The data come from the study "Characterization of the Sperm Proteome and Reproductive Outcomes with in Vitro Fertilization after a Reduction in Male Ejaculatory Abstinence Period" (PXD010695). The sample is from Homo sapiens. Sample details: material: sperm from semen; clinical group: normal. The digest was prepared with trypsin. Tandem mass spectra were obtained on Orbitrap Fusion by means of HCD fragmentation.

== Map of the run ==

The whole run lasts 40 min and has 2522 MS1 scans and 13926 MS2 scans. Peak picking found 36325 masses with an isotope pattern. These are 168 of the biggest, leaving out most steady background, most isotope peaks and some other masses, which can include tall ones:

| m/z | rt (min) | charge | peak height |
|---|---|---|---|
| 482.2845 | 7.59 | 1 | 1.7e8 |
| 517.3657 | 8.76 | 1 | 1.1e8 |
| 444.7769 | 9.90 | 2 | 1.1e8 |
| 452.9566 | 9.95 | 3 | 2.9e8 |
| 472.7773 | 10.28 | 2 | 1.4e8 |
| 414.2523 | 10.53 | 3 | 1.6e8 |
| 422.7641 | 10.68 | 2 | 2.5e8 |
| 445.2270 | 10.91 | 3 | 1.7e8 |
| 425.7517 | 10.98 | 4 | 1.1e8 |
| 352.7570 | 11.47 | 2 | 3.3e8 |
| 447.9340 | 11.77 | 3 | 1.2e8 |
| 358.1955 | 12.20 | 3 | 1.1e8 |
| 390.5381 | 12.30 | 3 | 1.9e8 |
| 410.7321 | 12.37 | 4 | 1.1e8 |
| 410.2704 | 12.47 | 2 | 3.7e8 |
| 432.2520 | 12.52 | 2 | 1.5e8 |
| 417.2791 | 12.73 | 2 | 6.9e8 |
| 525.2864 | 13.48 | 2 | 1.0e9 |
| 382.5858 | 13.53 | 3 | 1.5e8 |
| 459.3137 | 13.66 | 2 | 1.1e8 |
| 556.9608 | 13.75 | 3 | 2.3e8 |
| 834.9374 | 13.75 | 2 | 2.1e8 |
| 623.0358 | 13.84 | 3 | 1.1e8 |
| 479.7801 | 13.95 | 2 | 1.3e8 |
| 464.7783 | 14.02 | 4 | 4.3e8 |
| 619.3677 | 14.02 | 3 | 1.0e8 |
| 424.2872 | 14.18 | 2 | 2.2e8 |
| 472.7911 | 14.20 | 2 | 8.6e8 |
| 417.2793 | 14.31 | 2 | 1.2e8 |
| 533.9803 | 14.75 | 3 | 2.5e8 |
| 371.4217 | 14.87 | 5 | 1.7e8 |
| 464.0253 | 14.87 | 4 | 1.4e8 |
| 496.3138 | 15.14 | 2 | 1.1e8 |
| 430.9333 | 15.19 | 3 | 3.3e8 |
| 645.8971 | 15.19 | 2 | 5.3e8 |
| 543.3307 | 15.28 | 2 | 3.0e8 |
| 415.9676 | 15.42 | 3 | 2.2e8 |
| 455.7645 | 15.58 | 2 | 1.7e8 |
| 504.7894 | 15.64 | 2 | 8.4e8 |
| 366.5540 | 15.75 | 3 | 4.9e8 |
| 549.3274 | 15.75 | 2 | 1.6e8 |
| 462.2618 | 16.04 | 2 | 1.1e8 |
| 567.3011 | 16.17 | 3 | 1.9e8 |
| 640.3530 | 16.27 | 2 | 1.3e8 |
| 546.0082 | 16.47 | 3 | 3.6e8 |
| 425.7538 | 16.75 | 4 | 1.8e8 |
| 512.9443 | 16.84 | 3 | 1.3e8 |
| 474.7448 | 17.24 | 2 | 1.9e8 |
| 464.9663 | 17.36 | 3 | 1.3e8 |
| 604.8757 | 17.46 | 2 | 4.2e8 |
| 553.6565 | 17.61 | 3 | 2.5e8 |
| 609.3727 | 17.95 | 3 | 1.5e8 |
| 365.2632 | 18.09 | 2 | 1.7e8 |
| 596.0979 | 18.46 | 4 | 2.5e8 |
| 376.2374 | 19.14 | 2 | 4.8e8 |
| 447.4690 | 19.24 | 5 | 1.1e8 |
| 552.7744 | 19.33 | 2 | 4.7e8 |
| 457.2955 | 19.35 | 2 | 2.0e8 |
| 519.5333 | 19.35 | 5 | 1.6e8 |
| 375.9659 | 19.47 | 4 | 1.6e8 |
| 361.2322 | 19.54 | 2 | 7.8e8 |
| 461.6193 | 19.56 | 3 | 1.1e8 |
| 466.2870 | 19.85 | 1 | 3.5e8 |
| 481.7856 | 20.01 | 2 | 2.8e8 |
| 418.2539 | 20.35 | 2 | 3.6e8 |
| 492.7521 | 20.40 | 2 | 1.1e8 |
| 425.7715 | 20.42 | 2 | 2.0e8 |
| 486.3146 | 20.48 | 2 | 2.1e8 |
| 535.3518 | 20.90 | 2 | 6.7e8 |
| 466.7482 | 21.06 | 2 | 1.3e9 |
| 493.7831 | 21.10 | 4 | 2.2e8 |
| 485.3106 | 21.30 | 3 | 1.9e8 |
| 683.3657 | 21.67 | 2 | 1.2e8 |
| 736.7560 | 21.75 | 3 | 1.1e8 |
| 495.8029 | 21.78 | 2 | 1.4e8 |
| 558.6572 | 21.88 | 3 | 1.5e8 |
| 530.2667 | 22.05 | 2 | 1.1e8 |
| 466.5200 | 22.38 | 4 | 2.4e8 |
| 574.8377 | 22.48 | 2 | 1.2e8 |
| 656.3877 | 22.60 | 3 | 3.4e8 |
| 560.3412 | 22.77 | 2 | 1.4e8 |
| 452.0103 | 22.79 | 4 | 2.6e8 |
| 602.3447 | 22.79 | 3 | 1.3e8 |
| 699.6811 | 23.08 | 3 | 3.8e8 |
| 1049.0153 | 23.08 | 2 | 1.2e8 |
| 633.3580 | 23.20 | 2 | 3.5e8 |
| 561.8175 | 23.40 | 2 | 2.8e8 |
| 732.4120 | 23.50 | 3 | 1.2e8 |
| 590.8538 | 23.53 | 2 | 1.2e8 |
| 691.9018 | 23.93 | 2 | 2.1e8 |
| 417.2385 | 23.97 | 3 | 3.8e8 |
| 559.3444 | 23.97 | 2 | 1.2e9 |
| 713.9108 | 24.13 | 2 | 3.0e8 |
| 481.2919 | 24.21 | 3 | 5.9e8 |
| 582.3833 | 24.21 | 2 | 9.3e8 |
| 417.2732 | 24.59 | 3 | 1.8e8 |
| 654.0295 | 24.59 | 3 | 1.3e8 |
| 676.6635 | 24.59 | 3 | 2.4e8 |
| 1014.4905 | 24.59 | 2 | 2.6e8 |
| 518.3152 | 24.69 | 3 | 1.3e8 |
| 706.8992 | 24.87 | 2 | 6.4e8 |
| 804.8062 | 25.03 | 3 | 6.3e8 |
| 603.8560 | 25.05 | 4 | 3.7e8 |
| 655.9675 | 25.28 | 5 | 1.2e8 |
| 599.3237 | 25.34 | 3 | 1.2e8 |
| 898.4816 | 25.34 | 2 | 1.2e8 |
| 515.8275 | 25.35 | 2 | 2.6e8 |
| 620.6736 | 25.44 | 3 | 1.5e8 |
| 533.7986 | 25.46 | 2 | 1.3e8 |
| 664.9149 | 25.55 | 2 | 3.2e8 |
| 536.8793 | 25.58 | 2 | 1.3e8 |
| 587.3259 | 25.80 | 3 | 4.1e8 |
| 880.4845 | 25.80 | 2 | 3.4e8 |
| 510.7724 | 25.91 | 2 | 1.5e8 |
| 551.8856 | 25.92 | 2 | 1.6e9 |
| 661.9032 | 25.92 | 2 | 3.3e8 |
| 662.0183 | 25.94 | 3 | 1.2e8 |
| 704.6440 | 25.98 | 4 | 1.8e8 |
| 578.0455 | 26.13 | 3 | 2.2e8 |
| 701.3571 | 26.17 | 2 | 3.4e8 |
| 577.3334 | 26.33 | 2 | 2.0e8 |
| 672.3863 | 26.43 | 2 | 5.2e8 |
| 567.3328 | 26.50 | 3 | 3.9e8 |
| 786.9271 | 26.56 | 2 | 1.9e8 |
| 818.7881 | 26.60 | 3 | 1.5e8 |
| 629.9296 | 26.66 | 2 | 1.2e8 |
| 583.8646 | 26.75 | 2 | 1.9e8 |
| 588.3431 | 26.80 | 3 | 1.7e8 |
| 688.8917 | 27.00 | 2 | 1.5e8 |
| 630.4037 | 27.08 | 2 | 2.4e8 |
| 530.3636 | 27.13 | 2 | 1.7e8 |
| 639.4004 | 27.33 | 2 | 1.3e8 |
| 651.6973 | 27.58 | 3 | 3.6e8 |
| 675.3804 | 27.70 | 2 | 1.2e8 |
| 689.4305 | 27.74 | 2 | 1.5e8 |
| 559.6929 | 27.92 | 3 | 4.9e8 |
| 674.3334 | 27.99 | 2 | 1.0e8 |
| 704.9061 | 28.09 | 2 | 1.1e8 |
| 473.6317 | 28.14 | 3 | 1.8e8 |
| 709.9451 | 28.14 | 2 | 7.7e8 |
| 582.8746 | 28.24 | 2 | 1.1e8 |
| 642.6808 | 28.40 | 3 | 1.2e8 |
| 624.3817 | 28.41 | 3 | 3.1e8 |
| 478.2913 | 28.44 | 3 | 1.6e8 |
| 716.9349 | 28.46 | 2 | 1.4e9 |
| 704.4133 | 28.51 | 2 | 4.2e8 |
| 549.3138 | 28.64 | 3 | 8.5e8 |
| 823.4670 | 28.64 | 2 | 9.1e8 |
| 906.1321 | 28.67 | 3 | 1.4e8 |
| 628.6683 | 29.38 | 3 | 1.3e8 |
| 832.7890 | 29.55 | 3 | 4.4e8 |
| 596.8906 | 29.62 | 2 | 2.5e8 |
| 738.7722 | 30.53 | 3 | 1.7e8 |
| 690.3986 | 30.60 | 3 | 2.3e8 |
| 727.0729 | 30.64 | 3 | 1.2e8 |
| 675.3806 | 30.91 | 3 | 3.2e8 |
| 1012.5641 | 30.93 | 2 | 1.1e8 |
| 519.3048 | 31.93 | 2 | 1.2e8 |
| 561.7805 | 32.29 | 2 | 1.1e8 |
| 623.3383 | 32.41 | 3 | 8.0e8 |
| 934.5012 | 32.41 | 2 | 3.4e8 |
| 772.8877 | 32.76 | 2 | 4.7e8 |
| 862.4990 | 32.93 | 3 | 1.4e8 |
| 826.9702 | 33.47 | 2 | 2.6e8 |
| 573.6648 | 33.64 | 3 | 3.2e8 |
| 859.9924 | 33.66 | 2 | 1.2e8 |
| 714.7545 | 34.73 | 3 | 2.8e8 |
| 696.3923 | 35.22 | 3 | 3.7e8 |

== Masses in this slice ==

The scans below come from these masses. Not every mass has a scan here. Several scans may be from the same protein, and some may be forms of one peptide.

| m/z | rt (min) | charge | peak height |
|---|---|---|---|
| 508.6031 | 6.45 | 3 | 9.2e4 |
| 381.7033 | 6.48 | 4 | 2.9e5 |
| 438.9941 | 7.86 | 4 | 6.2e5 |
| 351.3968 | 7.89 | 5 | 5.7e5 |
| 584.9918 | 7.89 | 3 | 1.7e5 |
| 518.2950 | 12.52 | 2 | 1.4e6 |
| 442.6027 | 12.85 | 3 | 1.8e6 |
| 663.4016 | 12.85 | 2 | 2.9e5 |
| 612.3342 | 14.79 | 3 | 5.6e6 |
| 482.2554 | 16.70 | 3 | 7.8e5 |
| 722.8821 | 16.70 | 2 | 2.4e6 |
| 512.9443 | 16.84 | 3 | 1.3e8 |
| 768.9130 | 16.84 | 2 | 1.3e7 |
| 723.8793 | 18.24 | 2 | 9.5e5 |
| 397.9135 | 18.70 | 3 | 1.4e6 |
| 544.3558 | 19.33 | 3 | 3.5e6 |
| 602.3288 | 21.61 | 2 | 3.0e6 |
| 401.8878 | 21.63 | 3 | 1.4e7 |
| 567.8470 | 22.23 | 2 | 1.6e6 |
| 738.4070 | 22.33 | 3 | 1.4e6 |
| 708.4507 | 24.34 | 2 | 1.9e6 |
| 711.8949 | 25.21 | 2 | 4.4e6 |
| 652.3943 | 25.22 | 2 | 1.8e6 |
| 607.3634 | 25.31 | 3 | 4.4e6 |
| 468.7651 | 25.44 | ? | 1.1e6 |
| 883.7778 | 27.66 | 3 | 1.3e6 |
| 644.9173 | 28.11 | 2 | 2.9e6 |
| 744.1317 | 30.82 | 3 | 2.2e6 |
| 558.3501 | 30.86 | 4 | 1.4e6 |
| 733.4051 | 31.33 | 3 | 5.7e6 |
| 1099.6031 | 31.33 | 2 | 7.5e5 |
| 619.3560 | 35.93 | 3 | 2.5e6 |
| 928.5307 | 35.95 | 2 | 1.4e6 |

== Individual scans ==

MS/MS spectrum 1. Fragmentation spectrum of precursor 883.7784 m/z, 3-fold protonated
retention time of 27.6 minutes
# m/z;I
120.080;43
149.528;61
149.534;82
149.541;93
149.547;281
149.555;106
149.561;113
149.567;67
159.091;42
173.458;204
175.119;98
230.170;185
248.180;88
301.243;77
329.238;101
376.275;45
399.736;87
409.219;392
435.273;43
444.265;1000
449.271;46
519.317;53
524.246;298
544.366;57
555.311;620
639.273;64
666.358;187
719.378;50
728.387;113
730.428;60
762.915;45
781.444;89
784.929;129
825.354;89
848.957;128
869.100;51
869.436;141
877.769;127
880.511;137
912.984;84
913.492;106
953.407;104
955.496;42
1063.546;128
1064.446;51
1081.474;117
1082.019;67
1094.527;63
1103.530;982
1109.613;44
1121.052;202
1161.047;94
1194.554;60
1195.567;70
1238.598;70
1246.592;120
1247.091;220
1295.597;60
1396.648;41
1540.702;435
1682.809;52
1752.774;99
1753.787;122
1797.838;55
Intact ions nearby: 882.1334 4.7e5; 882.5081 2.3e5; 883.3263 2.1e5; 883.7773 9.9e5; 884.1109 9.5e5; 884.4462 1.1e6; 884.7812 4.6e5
Possible sequences:
* (tmt)-VDPTRVPDGSTTLQQWDDFSR: confident, 99%
Source protein: Tektin-2 (TEKT2, Q9UIF3)
Fragment assignments:
imm(F)	120.080
imm(W)	159.091
y1	175.119
tag ion	230.170
a1	301.243
b1	329.238
b5^2	399.736
y3	409.219
b2	444.265
b6^2	449.271
y4	524.246
b8^2	555.311
y5	639.273
int PTRVPD	666.358
b12-H2O^2	719.378
b12^2	728.387
b5-NH3	781.444
b13^2	784.929
y6	825.354
b14^2	848.957
parent-H2O^3	877.769
b6-NH3	880.511
b15^2	912.984
b15^2+i	913.492
y7	953.407
b17^2	1063.546
y8-NH3	1064.446
y8	1081.474
y19-H2O^2	1094.527
y19^2	1103.530
b8	1109.613
b18^2	1121.052
y20^2	1161.047
y9	1194.554
y9+i	1195.567
y10	1295.597
y11	1396.648
y13	1540.702
y15	1752.774
y15+i	1753.787

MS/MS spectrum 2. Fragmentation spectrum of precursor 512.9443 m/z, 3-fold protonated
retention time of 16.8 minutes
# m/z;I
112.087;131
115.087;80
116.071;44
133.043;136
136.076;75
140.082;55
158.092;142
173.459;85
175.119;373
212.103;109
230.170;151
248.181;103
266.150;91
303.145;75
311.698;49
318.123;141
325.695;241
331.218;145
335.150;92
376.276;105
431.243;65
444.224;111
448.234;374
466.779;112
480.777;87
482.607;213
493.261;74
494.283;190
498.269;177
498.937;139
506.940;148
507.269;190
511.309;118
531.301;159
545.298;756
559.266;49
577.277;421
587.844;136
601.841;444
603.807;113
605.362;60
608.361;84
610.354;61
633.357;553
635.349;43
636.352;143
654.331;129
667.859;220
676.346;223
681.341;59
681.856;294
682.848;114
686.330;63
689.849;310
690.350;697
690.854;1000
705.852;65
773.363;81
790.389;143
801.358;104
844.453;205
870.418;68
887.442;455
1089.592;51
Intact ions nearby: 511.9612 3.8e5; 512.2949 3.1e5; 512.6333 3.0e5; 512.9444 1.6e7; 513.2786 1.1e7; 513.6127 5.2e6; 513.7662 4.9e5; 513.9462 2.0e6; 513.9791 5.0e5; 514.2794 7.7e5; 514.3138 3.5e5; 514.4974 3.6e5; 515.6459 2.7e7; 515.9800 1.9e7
Possible sequences:
* (tmt)-TYRPNVELC(cam)R: confident, 99%
Source protein: Tektin-2 (TEKT2, Q9UIF3)
Fragment assignments:
imm(R-NH3)	112.087
imm(C(cam))	133.043
imm(Y)	136.076
y1-NH3	158.092
y1	175.119
int PN	212.103
tag ion	230.170
y2-NH3	318.123
b3^2	325.695
b1	331.218
y2	335.150
b5^2	431.243
y7^2	444.224
y3	448.234
b6^2	480.777
b2	494.283
parent-H2O^3	506.940
parent-NH3^3	507.269
b7^2	545.298
y4-H2O	559.266
y4	577.277
b8^2	601.841
y9^2	603.807
b3-NH3	633.357
y5	676.346
b9^2	681.856
y6-NH3	773.363
y6	790.389
b5-NH3	844.453
y7-NH3	870.418
y7	887.442
b7	1089.592

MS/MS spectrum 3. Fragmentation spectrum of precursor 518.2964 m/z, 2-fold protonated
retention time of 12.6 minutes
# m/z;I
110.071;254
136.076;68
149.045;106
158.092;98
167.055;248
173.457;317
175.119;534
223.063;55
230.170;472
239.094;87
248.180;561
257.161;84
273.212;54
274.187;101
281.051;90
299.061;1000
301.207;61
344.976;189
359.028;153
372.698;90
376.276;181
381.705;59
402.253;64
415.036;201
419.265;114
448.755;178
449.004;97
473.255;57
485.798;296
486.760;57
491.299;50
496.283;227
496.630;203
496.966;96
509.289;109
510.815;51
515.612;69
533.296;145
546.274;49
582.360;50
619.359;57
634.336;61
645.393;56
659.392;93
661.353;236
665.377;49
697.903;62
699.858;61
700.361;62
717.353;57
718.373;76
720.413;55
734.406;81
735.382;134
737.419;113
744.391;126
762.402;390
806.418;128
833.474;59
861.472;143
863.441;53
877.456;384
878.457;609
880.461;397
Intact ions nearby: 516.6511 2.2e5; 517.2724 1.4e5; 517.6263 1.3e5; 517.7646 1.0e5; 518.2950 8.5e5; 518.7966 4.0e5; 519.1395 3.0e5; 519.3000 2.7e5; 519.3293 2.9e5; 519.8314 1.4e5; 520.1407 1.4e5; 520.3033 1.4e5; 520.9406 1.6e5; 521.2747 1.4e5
Possible sequences:
* (tmt)-ATMQTVR: confident, 98%
Source protein: Inositol polyphosphate-5-phosphatase A (INPP5A, Q14642)
Fragment assignments:
y1-NH3	158.092
y1	175.119
tag ion	230.170
y2-NH3	257.161
a1	273.212
y2	274.187
b1	301.207
b2	402.253
parent-H2O^2	509.289
b3	533.296
y5	634.336
b4	661.353
a5	734.406
y6	735.382
b5-H2O	744.391
b5	762.402
a6	833.474
b6	861.472

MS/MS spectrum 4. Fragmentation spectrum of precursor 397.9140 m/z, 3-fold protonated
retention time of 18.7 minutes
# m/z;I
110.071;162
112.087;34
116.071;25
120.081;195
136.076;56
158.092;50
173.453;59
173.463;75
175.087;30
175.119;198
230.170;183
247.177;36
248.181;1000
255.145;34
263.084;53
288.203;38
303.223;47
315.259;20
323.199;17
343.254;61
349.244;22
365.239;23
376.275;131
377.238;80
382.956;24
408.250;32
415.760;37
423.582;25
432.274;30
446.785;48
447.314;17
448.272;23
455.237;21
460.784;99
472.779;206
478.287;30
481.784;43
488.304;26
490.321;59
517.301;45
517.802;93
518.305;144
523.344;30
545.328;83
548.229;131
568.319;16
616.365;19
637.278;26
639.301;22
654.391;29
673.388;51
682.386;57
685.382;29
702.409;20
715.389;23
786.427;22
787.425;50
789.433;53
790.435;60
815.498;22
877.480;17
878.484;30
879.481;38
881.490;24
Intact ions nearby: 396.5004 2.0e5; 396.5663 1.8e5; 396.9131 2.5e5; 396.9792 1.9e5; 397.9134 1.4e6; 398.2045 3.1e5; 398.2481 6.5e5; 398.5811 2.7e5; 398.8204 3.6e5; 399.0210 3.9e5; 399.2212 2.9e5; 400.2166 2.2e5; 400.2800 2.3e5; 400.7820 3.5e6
Possible sequences:
* (tmt)-FLPDGGK(tmt): tentative, 40%
Source protein: Ribonuclease 3 (DROSHA, Q9NRR4), if the peptide is right
Fragment assignments:
imm(F)	120.081
tag ion	230.170
a1	349.244
y1	376.275
b1	377.238
y6^2	408.250
b2	490.321
y5-NH3	685.382
b4	702.409
y6	815.498

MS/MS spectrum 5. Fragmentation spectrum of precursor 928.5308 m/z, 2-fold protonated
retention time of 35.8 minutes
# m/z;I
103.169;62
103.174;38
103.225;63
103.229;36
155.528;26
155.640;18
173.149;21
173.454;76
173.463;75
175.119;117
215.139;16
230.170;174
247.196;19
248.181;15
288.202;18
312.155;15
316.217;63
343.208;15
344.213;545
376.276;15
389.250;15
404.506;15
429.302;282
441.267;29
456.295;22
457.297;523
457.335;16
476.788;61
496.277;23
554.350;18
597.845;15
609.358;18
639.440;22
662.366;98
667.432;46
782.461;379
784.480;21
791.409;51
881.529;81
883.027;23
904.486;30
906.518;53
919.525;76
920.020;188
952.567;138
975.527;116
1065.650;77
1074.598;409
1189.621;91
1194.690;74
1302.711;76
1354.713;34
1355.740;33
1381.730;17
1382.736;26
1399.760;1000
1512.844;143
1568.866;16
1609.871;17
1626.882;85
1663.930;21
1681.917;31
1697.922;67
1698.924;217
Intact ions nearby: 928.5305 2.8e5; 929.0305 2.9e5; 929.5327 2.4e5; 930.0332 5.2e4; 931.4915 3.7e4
Possible sequences:
* (tmt)-NLPLDVAIEC(cam)LTLR: confident, 99%
Source protein: Tektin-2 (TEKT2, Q9UIF3)
Fragment assignments:
y1	175.119
int LT	215.139
tag ion	230.170
y2	288.202
a1	316.217
b1	344.213
y3	389.250
a2	429.302
b2	457.297
int PLDVA	496.277
b3	554.350
int PLDVAI	609.358
a4	639.440
y5	662.366
b4	667.432
b5	782.461
y6	791.409
b6	881.529
y7	904.486
parent-H2O^2	919.525
parent-NH3^2	920.020
b7	952.567
y8	975.527
b8	1065.650
y9	1074.598
y10	1189.621
b9	1194.690
y11	1302.711
b10	1354.713
y12-NH3	1382.736
y12	1399.760
y13	1512.844
b12	1568.866
b13-H2O	1663.930

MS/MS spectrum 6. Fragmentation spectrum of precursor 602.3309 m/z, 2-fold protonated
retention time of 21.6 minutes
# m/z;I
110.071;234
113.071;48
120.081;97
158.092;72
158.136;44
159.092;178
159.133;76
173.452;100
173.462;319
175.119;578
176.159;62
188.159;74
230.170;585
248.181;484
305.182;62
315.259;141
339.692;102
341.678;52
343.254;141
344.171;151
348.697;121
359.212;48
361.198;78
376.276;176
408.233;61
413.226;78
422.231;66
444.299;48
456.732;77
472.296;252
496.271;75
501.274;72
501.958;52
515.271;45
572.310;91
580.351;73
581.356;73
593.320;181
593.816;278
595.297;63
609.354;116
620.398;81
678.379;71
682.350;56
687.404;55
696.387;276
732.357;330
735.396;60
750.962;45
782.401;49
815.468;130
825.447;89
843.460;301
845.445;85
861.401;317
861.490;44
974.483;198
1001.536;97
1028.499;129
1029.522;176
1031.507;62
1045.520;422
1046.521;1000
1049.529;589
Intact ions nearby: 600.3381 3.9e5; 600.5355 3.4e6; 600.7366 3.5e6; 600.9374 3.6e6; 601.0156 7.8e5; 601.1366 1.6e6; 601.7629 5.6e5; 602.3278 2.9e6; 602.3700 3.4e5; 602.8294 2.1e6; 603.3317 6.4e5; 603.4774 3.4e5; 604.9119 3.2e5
Possible sequences:
* (tmt)-IEHSFWR: confident, 99%
Source protein: DNA damage-binding protein 1 (DDB1, Q16531)
Fragment assignments:
imm(H)	110.071
imm(F)	120.081
y1-NH3	158.092
imm(W)	159.092
y1	175.119
tag ion	230.170
a1	315.259
b4-H2O^2	339.692
b1	343.254
y2-NH3	344.171
b4^2	348.697
y2	361.198
b5-H2O^2	413.226
b5^2	422.231
a2	444.299
b2	472.296
b6^2	515.271
a3	581.356
parent-H2O^2	593.320
parent-NH3^2	593.816
y4	595.297
b3	609.354
b4-H2O	678.379
b4	696.387
y5	732.357
b5-H2O	825.447
b5	843.460
y6	861.401

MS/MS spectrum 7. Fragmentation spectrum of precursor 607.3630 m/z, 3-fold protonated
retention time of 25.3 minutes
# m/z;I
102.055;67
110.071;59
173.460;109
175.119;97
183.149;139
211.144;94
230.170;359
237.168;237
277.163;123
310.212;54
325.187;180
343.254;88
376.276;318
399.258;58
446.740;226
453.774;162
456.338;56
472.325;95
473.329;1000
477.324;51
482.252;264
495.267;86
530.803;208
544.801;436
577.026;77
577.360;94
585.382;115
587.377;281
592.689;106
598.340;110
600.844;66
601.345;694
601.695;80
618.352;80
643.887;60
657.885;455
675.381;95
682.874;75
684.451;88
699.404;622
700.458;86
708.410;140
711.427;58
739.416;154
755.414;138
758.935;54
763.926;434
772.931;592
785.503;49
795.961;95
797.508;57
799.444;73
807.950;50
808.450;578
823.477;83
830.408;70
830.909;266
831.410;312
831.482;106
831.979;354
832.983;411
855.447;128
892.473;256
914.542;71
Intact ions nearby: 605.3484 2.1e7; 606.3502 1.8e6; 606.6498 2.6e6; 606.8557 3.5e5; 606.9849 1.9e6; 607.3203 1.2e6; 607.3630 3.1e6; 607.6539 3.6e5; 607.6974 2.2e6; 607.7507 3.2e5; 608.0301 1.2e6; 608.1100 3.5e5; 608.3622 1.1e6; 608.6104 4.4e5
Possible sequences:
* (tmt)-LIEVTETIC(cam)K(tmt)R: fairly confident, 90%
Source protein: Protein canopy homolog 3 (CNPY3, Q9BT09)
Fragment assignments:
imm(E)	102.055
y1	175.119
tag ion	230.170
b1	343.254
y5^2	453.774
b2	456.338
b3	585.382
y8^2	618.352
y3-NH3	675.381
y9^2	682.874
b4	684.451
y10^2	739.416
b5	785.503
b10^2	823.477
b6	914.542

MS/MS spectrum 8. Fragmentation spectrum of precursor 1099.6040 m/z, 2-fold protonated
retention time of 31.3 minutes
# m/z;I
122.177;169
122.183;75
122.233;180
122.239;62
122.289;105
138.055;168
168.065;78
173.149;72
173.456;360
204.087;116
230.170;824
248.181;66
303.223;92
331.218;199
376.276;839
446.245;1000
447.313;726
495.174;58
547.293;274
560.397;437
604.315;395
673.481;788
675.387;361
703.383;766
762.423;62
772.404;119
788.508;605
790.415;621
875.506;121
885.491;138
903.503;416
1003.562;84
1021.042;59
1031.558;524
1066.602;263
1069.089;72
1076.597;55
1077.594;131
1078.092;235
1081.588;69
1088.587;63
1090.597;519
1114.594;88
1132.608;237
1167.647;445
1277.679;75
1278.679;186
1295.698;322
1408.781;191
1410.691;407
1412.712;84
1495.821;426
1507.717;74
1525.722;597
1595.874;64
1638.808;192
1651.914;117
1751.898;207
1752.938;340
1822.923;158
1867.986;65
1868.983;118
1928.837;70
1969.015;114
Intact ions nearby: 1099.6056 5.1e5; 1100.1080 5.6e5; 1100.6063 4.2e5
Possible sequences:
* (tmt)-TDTGVSLQTYDDLLAK(tmt): confident, 99%
Source protein: Growth/differentiation factor 15 (GDF15, Q99988)
Fragment assignments:
tag ion	230.170
a1	303.223
b1	331.218
y1	376.276
b2	446.245
y2	447.313
int TYDD	495.174
b3	547.293
y3	560.397
b4	604.315
y4	673.481
a5	675.387
b5	703.383
a6	762.423
b6-H2O	772.404
y5	788.508
b6	790.415
a7	875.506
b7-H2O	885.491
b7	903.503
a8	1003.562
b8	1031.558
y7	1066.602
parent-H2O^2	1090.597
b9-H2O	1114.594
b9	1132.608
y8	1167.647
y9-NH3	1278.679
y9	1295.698
y10	1408.781
b11	1410.691
y11	1495.821
b12-H2O	1507.717
b12	1525.722
b13	1638.808
y13	1651.914
b14	1751.898
b15	1822.923
y15	1867.986
y15+i	1868.983

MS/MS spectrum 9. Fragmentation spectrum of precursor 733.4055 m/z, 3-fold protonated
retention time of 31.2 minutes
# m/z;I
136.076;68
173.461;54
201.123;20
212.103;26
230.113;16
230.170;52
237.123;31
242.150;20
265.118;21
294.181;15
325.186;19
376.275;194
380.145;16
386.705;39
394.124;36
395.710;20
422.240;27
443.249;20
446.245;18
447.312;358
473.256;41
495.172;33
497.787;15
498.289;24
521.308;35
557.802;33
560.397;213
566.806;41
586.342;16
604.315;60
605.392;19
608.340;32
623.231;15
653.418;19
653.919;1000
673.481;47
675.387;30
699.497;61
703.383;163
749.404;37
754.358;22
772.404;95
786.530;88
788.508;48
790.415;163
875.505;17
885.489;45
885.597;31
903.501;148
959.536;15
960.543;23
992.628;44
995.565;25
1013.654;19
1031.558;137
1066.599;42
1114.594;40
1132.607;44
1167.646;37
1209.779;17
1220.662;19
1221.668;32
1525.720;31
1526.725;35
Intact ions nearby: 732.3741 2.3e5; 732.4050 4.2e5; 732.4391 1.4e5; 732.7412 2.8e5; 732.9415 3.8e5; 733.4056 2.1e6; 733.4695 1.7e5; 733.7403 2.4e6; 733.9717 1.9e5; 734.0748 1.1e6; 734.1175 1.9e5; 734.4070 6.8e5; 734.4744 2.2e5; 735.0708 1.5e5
Same neutral mass as scan 8, at another charge and at about the same time. The peaks in common include scan 8's b12, y1, y2, y3, y4, y5, y7 and y8.
Possible sequences:
* (tmt)-TDTGVSLQTYDDLLAK(tmt): confident, 99%
Source protein: Growth/differentiation factor 15 (GDF15, Q99988)
Fragment assignments:
imm(Y)	136.076
int SL	201.123
int QT-H2O	212.103
int QT	230.113
tag ion	230.170
int TY-CO	237.123
int LQ	242.150
int TY	265.118
y1	376.275
int TYD	380.145
int YDD	394.124
b2	446.245
y2	447.312
int TYDD	495.172
y3	560.397
b4	604.315
y4	673.481
a5	675.387
b5	703.383
b6-H2O	772.404
y5	788.508
b6	790.415
a7	875.505
b7-H2O	885.489
b7	903.501
b8	1031.558
y7	1066.599
b9-H2O	1114.594
b9	1132.607
y8	1167.646
b12	1525.720
b12+i	1526.725

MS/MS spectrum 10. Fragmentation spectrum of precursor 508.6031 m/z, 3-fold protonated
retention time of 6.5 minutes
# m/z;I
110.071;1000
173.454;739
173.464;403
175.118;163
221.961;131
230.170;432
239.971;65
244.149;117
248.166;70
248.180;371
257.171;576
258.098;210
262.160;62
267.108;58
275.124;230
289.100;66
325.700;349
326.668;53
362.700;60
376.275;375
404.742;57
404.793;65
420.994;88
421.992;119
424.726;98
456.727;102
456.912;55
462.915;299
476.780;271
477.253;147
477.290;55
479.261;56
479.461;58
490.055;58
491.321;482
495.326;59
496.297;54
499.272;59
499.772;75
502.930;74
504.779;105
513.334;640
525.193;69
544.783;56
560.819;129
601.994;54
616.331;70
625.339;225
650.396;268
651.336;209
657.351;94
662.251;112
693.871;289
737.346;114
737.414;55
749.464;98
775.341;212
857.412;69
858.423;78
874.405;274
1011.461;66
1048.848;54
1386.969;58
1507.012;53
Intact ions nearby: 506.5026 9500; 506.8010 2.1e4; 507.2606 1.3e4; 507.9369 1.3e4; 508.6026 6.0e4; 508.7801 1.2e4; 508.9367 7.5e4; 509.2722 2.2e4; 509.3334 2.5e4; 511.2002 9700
Possible sequences:
* HHEEEIVHHK(tmt): confident, 99%
Source protein: ATPase inhibitor, mitochondrial (ATP5IF1, Q9UII2)
Fragment assignments:
imm(H)	110.071
tag ion	230.170
y2^2	257.171
b4^2	267.108
b2	275.124
y3^2	325.700
y1	376.275
y9^3	462.915
int EIVH	479.261
y2-H2O	495.326
y6^2	496.297
parent-NH3^3	502.930
y2	513.334
int HEEE	525.193
y7^2	560.819
y8-H2O^2	616.331
y8^2	625.339
y3	650.396
b5	662.251
y9^2	693.871
y4	749.464
b6	775.341
b7	874.405
b8	1011.461

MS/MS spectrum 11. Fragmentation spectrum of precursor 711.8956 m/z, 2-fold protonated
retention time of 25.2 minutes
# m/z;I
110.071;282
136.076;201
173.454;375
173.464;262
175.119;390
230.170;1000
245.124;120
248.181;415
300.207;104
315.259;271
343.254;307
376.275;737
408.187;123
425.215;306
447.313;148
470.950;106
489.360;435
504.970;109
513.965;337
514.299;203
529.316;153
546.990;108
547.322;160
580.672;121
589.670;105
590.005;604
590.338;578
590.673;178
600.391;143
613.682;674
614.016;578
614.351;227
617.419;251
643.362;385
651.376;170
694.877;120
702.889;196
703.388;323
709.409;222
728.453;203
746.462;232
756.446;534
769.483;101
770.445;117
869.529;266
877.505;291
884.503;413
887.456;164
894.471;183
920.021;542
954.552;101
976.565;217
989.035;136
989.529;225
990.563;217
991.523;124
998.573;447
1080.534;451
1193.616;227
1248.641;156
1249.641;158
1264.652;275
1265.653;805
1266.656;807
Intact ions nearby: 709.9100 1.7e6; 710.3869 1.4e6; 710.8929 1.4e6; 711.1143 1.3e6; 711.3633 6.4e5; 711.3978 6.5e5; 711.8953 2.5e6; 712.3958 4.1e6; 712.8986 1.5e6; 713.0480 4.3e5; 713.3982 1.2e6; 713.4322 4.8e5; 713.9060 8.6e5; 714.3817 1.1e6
Possible sequences:
* (tmt)-LGENIIEYSR: confident, 99%
Source protein: Dynein axonemal heavy chain 3 (DNAH3, Q8TD57)
Fragment assignments:
imm(Y)	136.076
y1	175.119
tag ion	230.170
y2-NH3	245.124
a1	315.259
b1	343.254
y3-NH3	408.187
y3	425.215
b3	529.316
b4	643.362
parent-H2O^2	702.889
parent-NH3^2	703.388
a5	728.453
b5	756.446
b6	869.529
y7	894.471
b7	998.573
y9	1080.534

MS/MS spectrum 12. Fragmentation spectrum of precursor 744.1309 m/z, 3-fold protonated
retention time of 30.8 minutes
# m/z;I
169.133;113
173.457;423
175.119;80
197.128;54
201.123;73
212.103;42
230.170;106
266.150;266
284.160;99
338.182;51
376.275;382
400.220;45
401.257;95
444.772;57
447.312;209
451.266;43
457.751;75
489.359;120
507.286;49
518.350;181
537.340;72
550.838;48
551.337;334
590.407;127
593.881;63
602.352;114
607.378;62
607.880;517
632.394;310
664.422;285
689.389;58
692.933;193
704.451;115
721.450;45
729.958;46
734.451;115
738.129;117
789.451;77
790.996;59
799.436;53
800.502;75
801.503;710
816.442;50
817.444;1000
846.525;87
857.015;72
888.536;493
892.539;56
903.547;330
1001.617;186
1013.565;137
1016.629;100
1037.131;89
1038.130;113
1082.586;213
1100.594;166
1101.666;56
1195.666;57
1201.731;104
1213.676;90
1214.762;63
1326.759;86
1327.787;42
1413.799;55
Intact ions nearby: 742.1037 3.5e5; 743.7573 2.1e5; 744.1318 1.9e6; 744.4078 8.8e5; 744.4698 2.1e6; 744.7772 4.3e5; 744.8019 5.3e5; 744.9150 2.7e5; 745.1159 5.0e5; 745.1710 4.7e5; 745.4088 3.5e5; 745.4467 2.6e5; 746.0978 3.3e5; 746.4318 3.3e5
Possible sequences:
* (tmt)-K(tmt)QSLGELIGTLNAAK(tmt): confident, 99%
Source protein: Triosephosphate isomerase (TPI1, P60174)
Fragment assignments:
tag ion	230.170
y1	376.275
int TLNA	400.220
y2	447.312
y3	518.350
b6^2	551.337
b7^2	607.880
y4	632.394
b8^2	664.422
b9^2	692.933
b10-H2O^2	734.451
parent-H2O^3	738.129
b11-H2O^2	790.996
y6	846.525
b12^2	857.015
b13^2	892.539
y7	903.547
y8	1016.629
b6	1101.666
b7	1214.762

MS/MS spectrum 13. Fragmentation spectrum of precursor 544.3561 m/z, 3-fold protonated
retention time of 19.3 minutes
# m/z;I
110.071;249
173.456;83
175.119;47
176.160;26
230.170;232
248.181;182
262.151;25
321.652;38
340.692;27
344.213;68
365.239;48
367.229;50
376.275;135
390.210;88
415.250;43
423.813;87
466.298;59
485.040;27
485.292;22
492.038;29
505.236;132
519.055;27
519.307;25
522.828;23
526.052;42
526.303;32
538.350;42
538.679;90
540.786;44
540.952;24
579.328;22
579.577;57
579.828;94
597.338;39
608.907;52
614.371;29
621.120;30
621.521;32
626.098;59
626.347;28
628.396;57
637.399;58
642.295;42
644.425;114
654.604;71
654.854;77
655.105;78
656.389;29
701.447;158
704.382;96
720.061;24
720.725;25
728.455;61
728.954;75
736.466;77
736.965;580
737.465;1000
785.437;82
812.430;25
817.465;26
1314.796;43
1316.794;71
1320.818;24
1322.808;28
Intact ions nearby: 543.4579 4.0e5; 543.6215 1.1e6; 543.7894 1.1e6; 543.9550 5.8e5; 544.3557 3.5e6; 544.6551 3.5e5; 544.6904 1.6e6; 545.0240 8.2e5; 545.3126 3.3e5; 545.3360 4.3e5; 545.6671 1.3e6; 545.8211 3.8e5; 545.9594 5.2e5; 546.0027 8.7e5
Possible sequences:
* (tmt)-NAQLELK(tmt)K(tmt): fairly confident, 90%
Source protein: DnaJ homolog subfamily C member 7 (DNAJC7, Q99615)
Fragment assignments:
tag ion	230.170
b1	344.213
y1	376.275
b2	415.250
y3^2	423.813
parent-H2O^3	538.350
parent-NH3^3	538.679
y6^2	608.907
b7^2	628.396
y7^2	644.425
b4	656.389
b5	785.437

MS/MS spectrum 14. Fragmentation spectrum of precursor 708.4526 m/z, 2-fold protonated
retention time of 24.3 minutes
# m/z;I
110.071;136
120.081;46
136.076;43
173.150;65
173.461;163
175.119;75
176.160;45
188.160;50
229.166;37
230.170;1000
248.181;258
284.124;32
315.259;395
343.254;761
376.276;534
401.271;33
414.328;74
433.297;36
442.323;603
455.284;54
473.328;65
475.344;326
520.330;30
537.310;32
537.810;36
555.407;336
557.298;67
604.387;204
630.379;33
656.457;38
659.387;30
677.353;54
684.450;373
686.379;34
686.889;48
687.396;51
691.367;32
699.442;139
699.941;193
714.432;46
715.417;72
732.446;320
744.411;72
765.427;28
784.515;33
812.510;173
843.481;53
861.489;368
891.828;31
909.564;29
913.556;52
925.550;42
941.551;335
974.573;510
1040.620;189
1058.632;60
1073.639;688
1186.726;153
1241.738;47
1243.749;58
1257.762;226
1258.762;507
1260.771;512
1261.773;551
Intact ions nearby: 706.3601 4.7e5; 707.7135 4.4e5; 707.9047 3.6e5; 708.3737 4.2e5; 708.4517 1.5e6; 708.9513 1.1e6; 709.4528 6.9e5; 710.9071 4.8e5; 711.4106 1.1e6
Possible sequences:
* (tmt)-IVLEQEVK(tmt): fairly confident, 90%
Source protein: Coiled-coil domain-containing protein 146 (CCDC146, Q8IYE0)
Fragment assignments:
tag ion	230.170
a1	315.259
b1	343.254
y1	376.276
a2	414.328
b2	442.323
y2	475.344
b3	555.407
y3	604.387
a4	656.457
b4	684.450
parent-H2O^2	699.442
parent-NH3^2	699.941
y4-H2O	714.432
y4-NH3	715.417
y4	732.446
a5	784.515
b5	812.510
y5-H2O	843.481
y5	861.489
a6	913.556
b6	941.551
y6	974.573
b7	1040.620
y7	1073.639

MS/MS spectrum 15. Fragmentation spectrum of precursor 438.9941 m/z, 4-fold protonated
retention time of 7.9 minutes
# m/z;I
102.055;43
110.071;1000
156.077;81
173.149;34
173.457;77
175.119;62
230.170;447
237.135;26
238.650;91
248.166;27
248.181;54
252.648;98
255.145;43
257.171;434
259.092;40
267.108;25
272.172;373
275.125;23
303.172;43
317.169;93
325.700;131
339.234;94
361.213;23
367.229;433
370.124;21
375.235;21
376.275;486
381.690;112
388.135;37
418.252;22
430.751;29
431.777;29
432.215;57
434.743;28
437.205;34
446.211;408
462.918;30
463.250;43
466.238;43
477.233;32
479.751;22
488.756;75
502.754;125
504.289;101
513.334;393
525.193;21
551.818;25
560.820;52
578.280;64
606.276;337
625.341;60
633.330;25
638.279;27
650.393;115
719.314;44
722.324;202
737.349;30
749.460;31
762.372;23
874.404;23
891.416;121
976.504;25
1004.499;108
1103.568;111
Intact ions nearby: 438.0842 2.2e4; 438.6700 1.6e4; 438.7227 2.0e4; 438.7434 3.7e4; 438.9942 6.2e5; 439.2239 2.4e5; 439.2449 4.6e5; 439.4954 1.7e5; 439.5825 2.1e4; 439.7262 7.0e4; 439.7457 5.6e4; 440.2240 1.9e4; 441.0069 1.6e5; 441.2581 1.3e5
Compared with scan 10, this peptide measures about 229.16 Da heavier. The peaks in common include that scan's y2, y2^2, y3, y3^2, y4, y7^2, y8^2 and y9^3. Moved by the same mass, divided by the ion's charge: scan 10's b2 to 504.289, b4^2 to 381.690, b5 to 891.416, b6 to 1004.499, b7 to 1103.568.
Possible sequences:
* (tmt)-HHEEEIVHHK(tmt): confident, 99%
Source protein: ATPase inhibitor, mitochondrial (ATP5IF1, Q9UII2)
Fragment assignments:
imm(E)	102.055
imm(H)	110.071
tag ion	230.170
int VH	237.135
b2^2	252.648
y2^2	257.171
int EE	259.092
int HE	267.108
int HH	275.125
b3^2	317.169
y3^2	325.700
a1	339.234
b1	367.229
int EEE-H2O	370.124
y4^2	375.235
y1	376.275
b4^2	381.690
int EEE	388.135
y5^2	431.777
b5-H2O^2	437.205
b5^2	446.211
y9^3	462.918
y9^3+i	463.250
b6^2	502.754
b2	504.289
y2	513.334
int HEEE	525.193
y7-H2O^2	551.818
y7^2	560.820
y8^2	625.341
b3	633.330
y3	650.393
y4	749.460
b4	762.372
b5	891.416
a6	976.504
b6	1004.499
b7	1103.568

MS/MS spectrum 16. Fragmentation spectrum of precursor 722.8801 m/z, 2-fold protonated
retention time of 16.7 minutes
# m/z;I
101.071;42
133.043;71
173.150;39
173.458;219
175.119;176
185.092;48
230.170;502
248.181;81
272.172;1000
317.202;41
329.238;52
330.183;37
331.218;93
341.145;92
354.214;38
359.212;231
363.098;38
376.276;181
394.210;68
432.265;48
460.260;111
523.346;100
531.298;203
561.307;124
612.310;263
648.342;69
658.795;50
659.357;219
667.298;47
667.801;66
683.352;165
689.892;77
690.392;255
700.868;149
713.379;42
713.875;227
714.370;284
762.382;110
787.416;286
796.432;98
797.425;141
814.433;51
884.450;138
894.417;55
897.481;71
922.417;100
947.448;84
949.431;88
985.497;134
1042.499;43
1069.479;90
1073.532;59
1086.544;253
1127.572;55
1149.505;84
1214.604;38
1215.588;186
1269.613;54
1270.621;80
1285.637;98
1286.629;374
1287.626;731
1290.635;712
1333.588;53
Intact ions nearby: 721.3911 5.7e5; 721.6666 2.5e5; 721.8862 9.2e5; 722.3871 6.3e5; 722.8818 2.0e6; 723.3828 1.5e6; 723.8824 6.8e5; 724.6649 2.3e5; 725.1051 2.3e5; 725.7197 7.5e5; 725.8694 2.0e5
Possible sequences:
* (tmt)-ETTSNC(cam)FK(tmt): confident, 99%
Source protein: Dynein axonemal heavy chain 3 (DNAH3, Q8TD57)
Fragment assignments:
imm(C(cam))	133.043
tag ion	230.170
a1	331.218
b1	359.212
y1	376.276
a2	432.265
b2	460.260
y2	523.346
b3	561.307
b4	648.342
parent-H2O^2	713.875
parent-NH3^2	714.370
b5	762.382
y4	797.425
y5	884.450
a6	894.417
b6	922.417
y6	985.497
b7	1069.479
y7	1086.544

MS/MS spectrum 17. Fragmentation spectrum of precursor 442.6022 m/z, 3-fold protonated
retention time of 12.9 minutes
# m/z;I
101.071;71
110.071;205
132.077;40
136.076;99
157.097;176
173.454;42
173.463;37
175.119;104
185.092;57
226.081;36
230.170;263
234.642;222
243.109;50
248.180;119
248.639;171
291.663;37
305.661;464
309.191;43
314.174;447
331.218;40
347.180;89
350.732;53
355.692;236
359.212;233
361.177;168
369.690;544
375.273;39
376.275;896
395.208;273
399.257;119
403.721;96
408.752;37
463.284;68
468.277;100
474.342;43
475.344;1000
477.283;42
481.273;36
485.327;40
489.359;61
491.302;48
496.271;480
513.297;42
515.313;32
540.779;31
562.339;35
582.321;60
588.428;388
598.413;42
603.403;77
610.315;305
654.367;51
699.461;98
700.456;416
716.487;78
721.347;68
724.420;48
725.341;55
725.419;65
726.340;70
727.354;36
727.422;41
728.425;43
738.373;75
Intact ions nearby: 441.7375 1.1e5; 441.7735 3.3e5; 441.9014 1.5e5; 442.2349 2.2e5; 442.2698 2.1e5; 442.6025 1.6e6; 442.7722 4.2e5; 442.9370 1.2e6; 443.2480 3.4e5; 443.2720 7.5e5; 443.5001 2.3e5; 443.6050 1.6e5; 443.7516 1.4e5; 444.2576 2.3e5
Possible sequences:
* (tmt)-EHNQLVK(tmt): confident, 99%
Source protein: Coiled-coil domain-containing protein 146 (CCDC146, Q8IYE0)
Fragment assignments:
imm(Q)	101.071
imm(H)	110.071
tag ion	230.170
int NQ	243.109
b2^2	248.639
b3^2	305.661
a1	331.218
b1	359.212
b4-NH3^2	361.177
b4^2	369.690
y1	376.275
a2	468.277
y2	475.344
b2	496.271
a3	582.321
y3	588.428
b3	610.315
y4-NH3	699.461
y4	716.487
b4-NH3	721.347
b4	738.373

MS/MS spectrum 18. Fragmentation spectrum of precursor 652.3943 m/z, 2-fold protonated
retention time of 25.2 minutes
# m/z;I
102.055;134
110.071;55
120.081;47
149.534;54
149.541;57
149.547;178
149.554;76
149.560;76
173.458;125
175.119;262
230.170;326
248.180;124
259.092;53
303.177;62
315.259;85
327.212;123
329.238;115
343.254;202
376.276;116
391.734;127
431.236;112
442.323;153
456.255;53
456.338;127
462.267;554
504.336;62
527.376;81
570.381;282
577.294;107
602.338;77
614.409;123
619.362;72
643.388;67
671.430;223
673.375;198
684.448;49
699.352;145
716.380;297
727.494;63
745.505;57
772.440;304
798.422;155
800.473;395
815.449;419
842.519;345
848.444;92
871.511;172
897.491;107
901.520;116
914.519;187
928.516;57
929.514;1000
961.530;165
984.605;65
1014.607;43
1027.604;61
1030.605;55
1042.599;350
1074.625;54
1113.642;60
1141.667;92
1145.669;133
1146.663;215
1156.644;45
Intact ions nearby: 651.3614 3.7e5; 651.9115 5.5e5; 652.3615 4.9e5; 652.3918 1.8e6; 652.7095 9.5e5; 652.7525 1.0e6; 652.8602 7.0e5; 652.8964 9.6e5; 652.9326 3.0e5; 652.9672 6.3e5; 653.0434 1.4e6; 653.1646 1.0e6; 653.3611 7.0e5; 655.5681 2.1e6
Possible sequences:
* (tmt)-LLASIN(deam)STVR: confident, 99%
Source protein: DNA damage-binding protein 1 (DDB1, Q16531)
Fragment assignments:
y1	175.119
tag ion	230.170
a1	315.259
b1	343.254
b2	456.338
y4	462.267
b3	527.376
y5	577.294
b4	614.409
parent-H2O^2	643.388
b5	727.494
b6	842.519
y8	848.444
y9	961.530
b8	1030.605

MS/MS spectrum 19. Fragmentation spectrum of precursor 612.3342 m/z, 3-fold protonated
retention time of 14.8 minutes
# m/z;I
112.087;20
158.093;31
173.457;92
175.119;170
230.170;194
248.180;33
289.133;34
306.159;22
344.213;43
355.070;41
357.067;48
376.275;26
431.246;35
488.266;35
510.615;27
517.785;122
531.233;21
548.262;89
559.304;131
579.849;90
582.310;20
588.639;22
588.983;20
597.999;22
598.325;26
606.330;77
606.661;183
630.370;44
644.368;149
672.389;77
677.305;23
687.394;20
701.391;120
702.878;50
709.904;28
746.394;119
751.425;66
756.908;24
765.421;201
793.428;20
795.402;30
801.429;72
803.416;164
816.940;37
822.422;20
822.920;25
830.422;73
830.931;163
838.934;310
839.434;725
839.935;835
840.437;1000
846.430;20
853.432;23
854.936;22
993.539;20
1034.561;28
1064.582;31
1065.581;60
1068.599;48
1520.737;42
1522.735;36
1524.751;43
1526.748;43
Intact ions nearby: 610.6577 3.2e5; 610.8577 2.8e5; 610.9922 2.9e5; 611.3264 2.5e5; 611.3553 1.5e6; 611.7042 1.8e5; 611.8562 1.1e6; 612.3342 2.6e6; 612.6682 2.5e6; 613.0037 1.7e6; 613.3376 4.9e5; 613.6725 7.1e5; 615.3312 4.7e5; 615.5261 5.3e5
Possible sequences:
* (tmt)-NSGALEK(tmt)ENQMR: confident, 99%
Source protein: Heme oxygenase 2 (HMOX2, P30519)
Fragment assignments:
imm(R-NH3)	112.087
y1-NH3	158.093
y1	175.119
tag ion	230.170
y2-NH3	289.133
y2	306.159
b1	344.213
b2	431.246
b3	488.266
y6^2	517.785
y4-NH3	531.233
y4	548.262
b4	559.304
b7^2	579.849
y7^2	582.310
parent-H2O^3	606.330
parent-NH3^3	606.661
b8^2	644.368
b5	672.389
y5	677.305
b9^2	701.391
y10^2	702.878
y11^2	746.394
b10-NH3^2	756.908
b10^2	765.421
b6	801.429
b11-NH3^2	822.422
b11-NH3^2+i	822.920
y6	1034.561

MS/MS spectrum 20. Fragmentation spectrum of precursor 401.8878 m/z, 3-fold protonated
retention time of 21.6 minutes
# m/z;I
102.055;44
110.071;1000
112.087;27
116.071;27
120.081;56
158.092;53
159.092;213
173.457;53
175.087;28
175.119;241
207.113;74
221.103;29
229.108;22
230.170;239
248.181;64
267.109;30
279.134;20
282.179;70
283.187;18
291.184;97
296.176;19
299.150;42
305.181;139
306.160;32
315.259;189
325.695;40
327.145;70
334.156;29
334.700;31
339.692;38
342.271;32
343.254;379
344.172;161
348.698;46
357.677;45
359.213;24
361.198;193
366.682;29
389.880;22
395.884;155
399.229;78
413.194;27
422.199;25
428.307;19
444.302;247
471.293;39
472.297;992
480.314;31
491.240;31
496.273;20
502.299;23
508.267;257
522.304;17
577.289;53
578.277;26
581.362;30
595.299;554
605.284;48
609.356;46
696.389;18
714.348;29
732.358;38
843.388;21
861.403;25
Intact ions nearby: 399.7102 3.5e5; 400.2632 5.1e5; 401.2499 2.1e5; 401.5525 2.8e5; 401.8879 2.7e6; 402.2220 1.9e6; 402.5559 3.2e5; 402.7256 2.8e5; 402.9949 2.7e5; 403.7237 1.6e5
Same neutral mass as scan 6, in a different charge state and at about the same time. Shared peaks include scan 6's b3, b4, b4^2, y1, y2, y4, y5 and y6.
Possible sequences:
* (tmt)-IEHSFWR: confident, 99%
Source protein: DNA damage-binding protein 1 (DDB1, Q16531)
Fragment assignments:
imm(E)	102.055
imm(H)	110.071
imm(R-NH3)	112.087
imm(F)	120.081
y1-NH3	158.092
imm(W)	159.092
y1	175.119
tag ion	230.170
int EH	267.109
b3-H2O^2	296.176
b3^2	305.181
int FW-CO	306.160
a1	315.259
int FW	334.156
b4-H2O^2	339.692
b1	343.254
y2-NH3	344.172
b4^2	348.698
y5-H2O^2	357.677
y2	361.198
y5^2	366.682
parent-H2O^3	395.884
y6-H2O^2	422.199
a2	444.302
b2	472.297
y3-NH3	491.240
y3	508.267
y4-H2O	577.289
y4-NH3	578.277
a3	581.362
y4	595.299
b3	609.356
b4	696.389
y5-H2O	714.348
y5	732.358
y6-H2O	843.388
y6	861.403

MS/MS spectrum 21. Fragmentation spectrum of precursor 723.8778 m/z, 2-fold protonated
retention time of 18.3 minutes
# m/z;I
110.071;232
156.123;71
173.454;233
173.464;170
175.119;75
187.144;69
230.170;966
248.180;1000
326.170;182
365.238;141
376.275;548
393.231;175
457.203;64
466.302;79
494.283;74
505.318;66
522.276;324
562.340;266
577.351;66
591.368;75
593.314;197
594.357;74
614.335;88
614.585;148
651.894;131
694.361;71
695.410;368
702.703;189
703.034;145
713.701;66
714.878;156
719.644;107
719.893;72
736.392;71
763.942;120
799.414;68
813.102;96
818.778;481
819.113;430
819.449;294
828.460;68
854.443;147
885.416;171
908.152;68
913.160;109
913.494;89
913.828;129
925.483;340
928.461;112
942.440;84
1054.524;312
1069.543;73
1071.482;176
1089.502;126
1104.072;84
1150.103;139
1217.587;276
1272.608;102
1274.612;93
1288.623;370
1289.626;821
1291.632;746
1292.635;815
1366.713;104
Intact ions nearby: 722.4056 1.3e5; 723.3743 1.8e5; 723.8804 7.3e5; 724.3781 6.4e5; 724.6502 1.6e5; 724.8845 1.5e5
Possible sequences:
* (tmt)-YEAEYGEK(tmt): confident, 99%
Source protein: Cilia- and flagella-associated protein 54 (CFAP54, Q96N23)
Fragment assignments:
tag ion	230.170
a1	365.238
y1	376.275
b1	393.231
a2	494.283
y2	505.318
b2	522.276
y3	562.340
b3	593.314
parent-H2O^2	714.878
y5	854.443
b5	885.416
y6	925.483
b6	942.440
y7	1054.524
b7	1071.482

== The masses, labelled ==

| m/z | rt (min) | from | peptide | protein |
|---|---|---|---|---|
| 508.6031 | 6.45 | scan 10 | HHEEEIVHHK(tmt) | ATP5IF1 |
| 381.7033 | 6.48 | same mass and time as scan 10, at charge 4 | HHEEEIVHHK(tmt) | ATP5IF1 |
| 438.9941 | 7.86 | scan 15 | (tmt)-HHEEEIVHHK(tmt) | ATP5IF1 |
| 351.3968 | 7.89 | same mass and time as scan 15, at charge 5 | (tmt)-HHEEEIVHHK(tmt) | ATP5IF1 |
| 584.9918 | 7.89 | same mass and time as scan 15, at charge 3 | (tmt)-HHEEEIVHHK(tmt) | ATP5IF1 |
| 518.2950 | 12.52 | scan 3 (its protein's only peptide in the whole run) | (tmt)-ATMQTVR | INPP5A (rests on one peptide) |
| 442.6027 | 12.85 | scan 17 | (tmt)-EHNQLVK(tmt) | CCDC146 |
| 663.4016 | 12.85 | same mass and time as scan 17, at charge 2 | (tmt)-EHNQLVK(tmt) | CCDC146 |
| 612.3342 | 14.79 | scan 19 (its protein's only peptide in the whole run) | (tmt)-NSGALEK(tmt)ENQMR | HMOX2 (rests on one peptide) |
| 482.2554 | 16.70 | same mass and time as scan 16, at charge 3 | (tmt)-ETTSNC(cam)FK(tmt) | DNAH3 |
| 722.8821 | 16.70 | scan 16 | (tmt)-ETTSNC(cam)FK(tmt) | DNAH3 |
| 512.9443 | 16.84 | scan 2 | (tmt)-TYRPNVELC(cam)R | TEKT2 |
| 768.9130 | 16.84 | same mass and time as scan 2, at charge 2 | (tmt)-TYRPNVELC(cam)R | TEKT2 |
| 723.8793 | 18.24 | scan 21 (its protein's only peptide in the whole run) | (tmt)-YEAEYGEK(tmt) | CFAP54 (rests on one peptide) |
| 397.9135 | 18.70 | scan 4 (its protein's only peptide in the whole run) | (tmt)-FLPDGGK(tmt) (only a guess) | DROSHA, if the peptide is right (rests on one peptide) |
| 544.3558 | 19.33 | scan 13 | (tmt)-NAQLELK(tmt)K(tmt) | DNAJC7 |
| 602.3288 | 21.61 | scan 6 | (tmt)-IEHSFWR | DDB1 |
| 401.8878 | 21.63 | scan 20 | (tmt)-IEHSFWR | DDB1 |
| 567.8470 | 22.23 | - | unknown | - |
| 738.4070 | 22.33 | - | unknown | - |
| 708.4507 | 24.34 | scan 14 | (tmt)-IVLEQEVK(tmt) | CCDC146 |
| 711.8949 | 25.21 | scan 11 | (tmt)-LGENIIEYSR | DNAH3 |
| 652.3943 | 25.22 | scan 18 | (tmt)-LLASIN(deam)STVR | DDB1 |
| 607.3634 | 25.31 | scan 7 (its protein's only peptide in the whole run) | (tmt)-LIEVTETIC(cam)K(tmt)R | CNPY3 (rests on one peptide) |
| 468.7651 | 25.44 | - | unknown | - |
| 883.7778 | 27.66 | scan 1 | (tmt)-VDPTRVPDGSTTLQQWDDFSR | TEKT2 |
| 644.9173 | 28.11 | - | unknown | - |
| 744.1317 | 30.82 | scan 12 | (tmt)-K(tmt)QSLGELIGTLNAAK(tmt) | TPI1 |
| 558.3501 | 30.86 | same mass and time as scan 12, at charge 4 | (tmt)-K(tmt)QSLGELIGTLNAAK(tmt) | TPI1 |
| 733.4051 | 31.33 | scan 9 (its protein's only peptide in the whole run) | (tmt)-TDTGVSLQTYDDLLAK(tmt) | GDF15 (rests on one peptide) |
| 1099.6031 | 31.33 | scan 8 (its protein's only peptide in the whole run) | (tmt)-TDTGVSLQTYDDLLAK(tmt) | GDF15 (rests on one peptide) |
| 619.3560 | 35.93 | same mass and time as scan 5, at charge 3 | (tmt)-NLPLDVAIEC(cam)LTLR | TEKT2 |
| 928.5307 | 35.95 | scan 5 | (tmt)-NLPLDVAIEC(cam)LTLR | TEKT2 |

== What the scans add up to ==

- Scans 1, 2 and 5: 3 peptides of Tektin-2 (TEKT2, Q9UIF3). These scans cover residues 107-120, 203-223 and 322-331 of its 430 residues.
- Scans 6, 18 and 20: 2 peptides of DNA damage-binding protein 1 (DDB1, Q16531). These scans cover residues 880-889 and 1068-1074 of its 1140 residues.
- Scans 11 and 16: 2 peptides of Dynein axonemal heavy chain 3 (DNAH3, Q8TD57). These scans cover residues 2330-2337 and 3157-3166 of its 4116 residues.
- Scans 14 and 17: 2 peptides of Coiled-coil domain-containing protein 146 (CCDC146, Q8IYE0). These scans cover residues 260-267 and 307-313 of its 955 residues.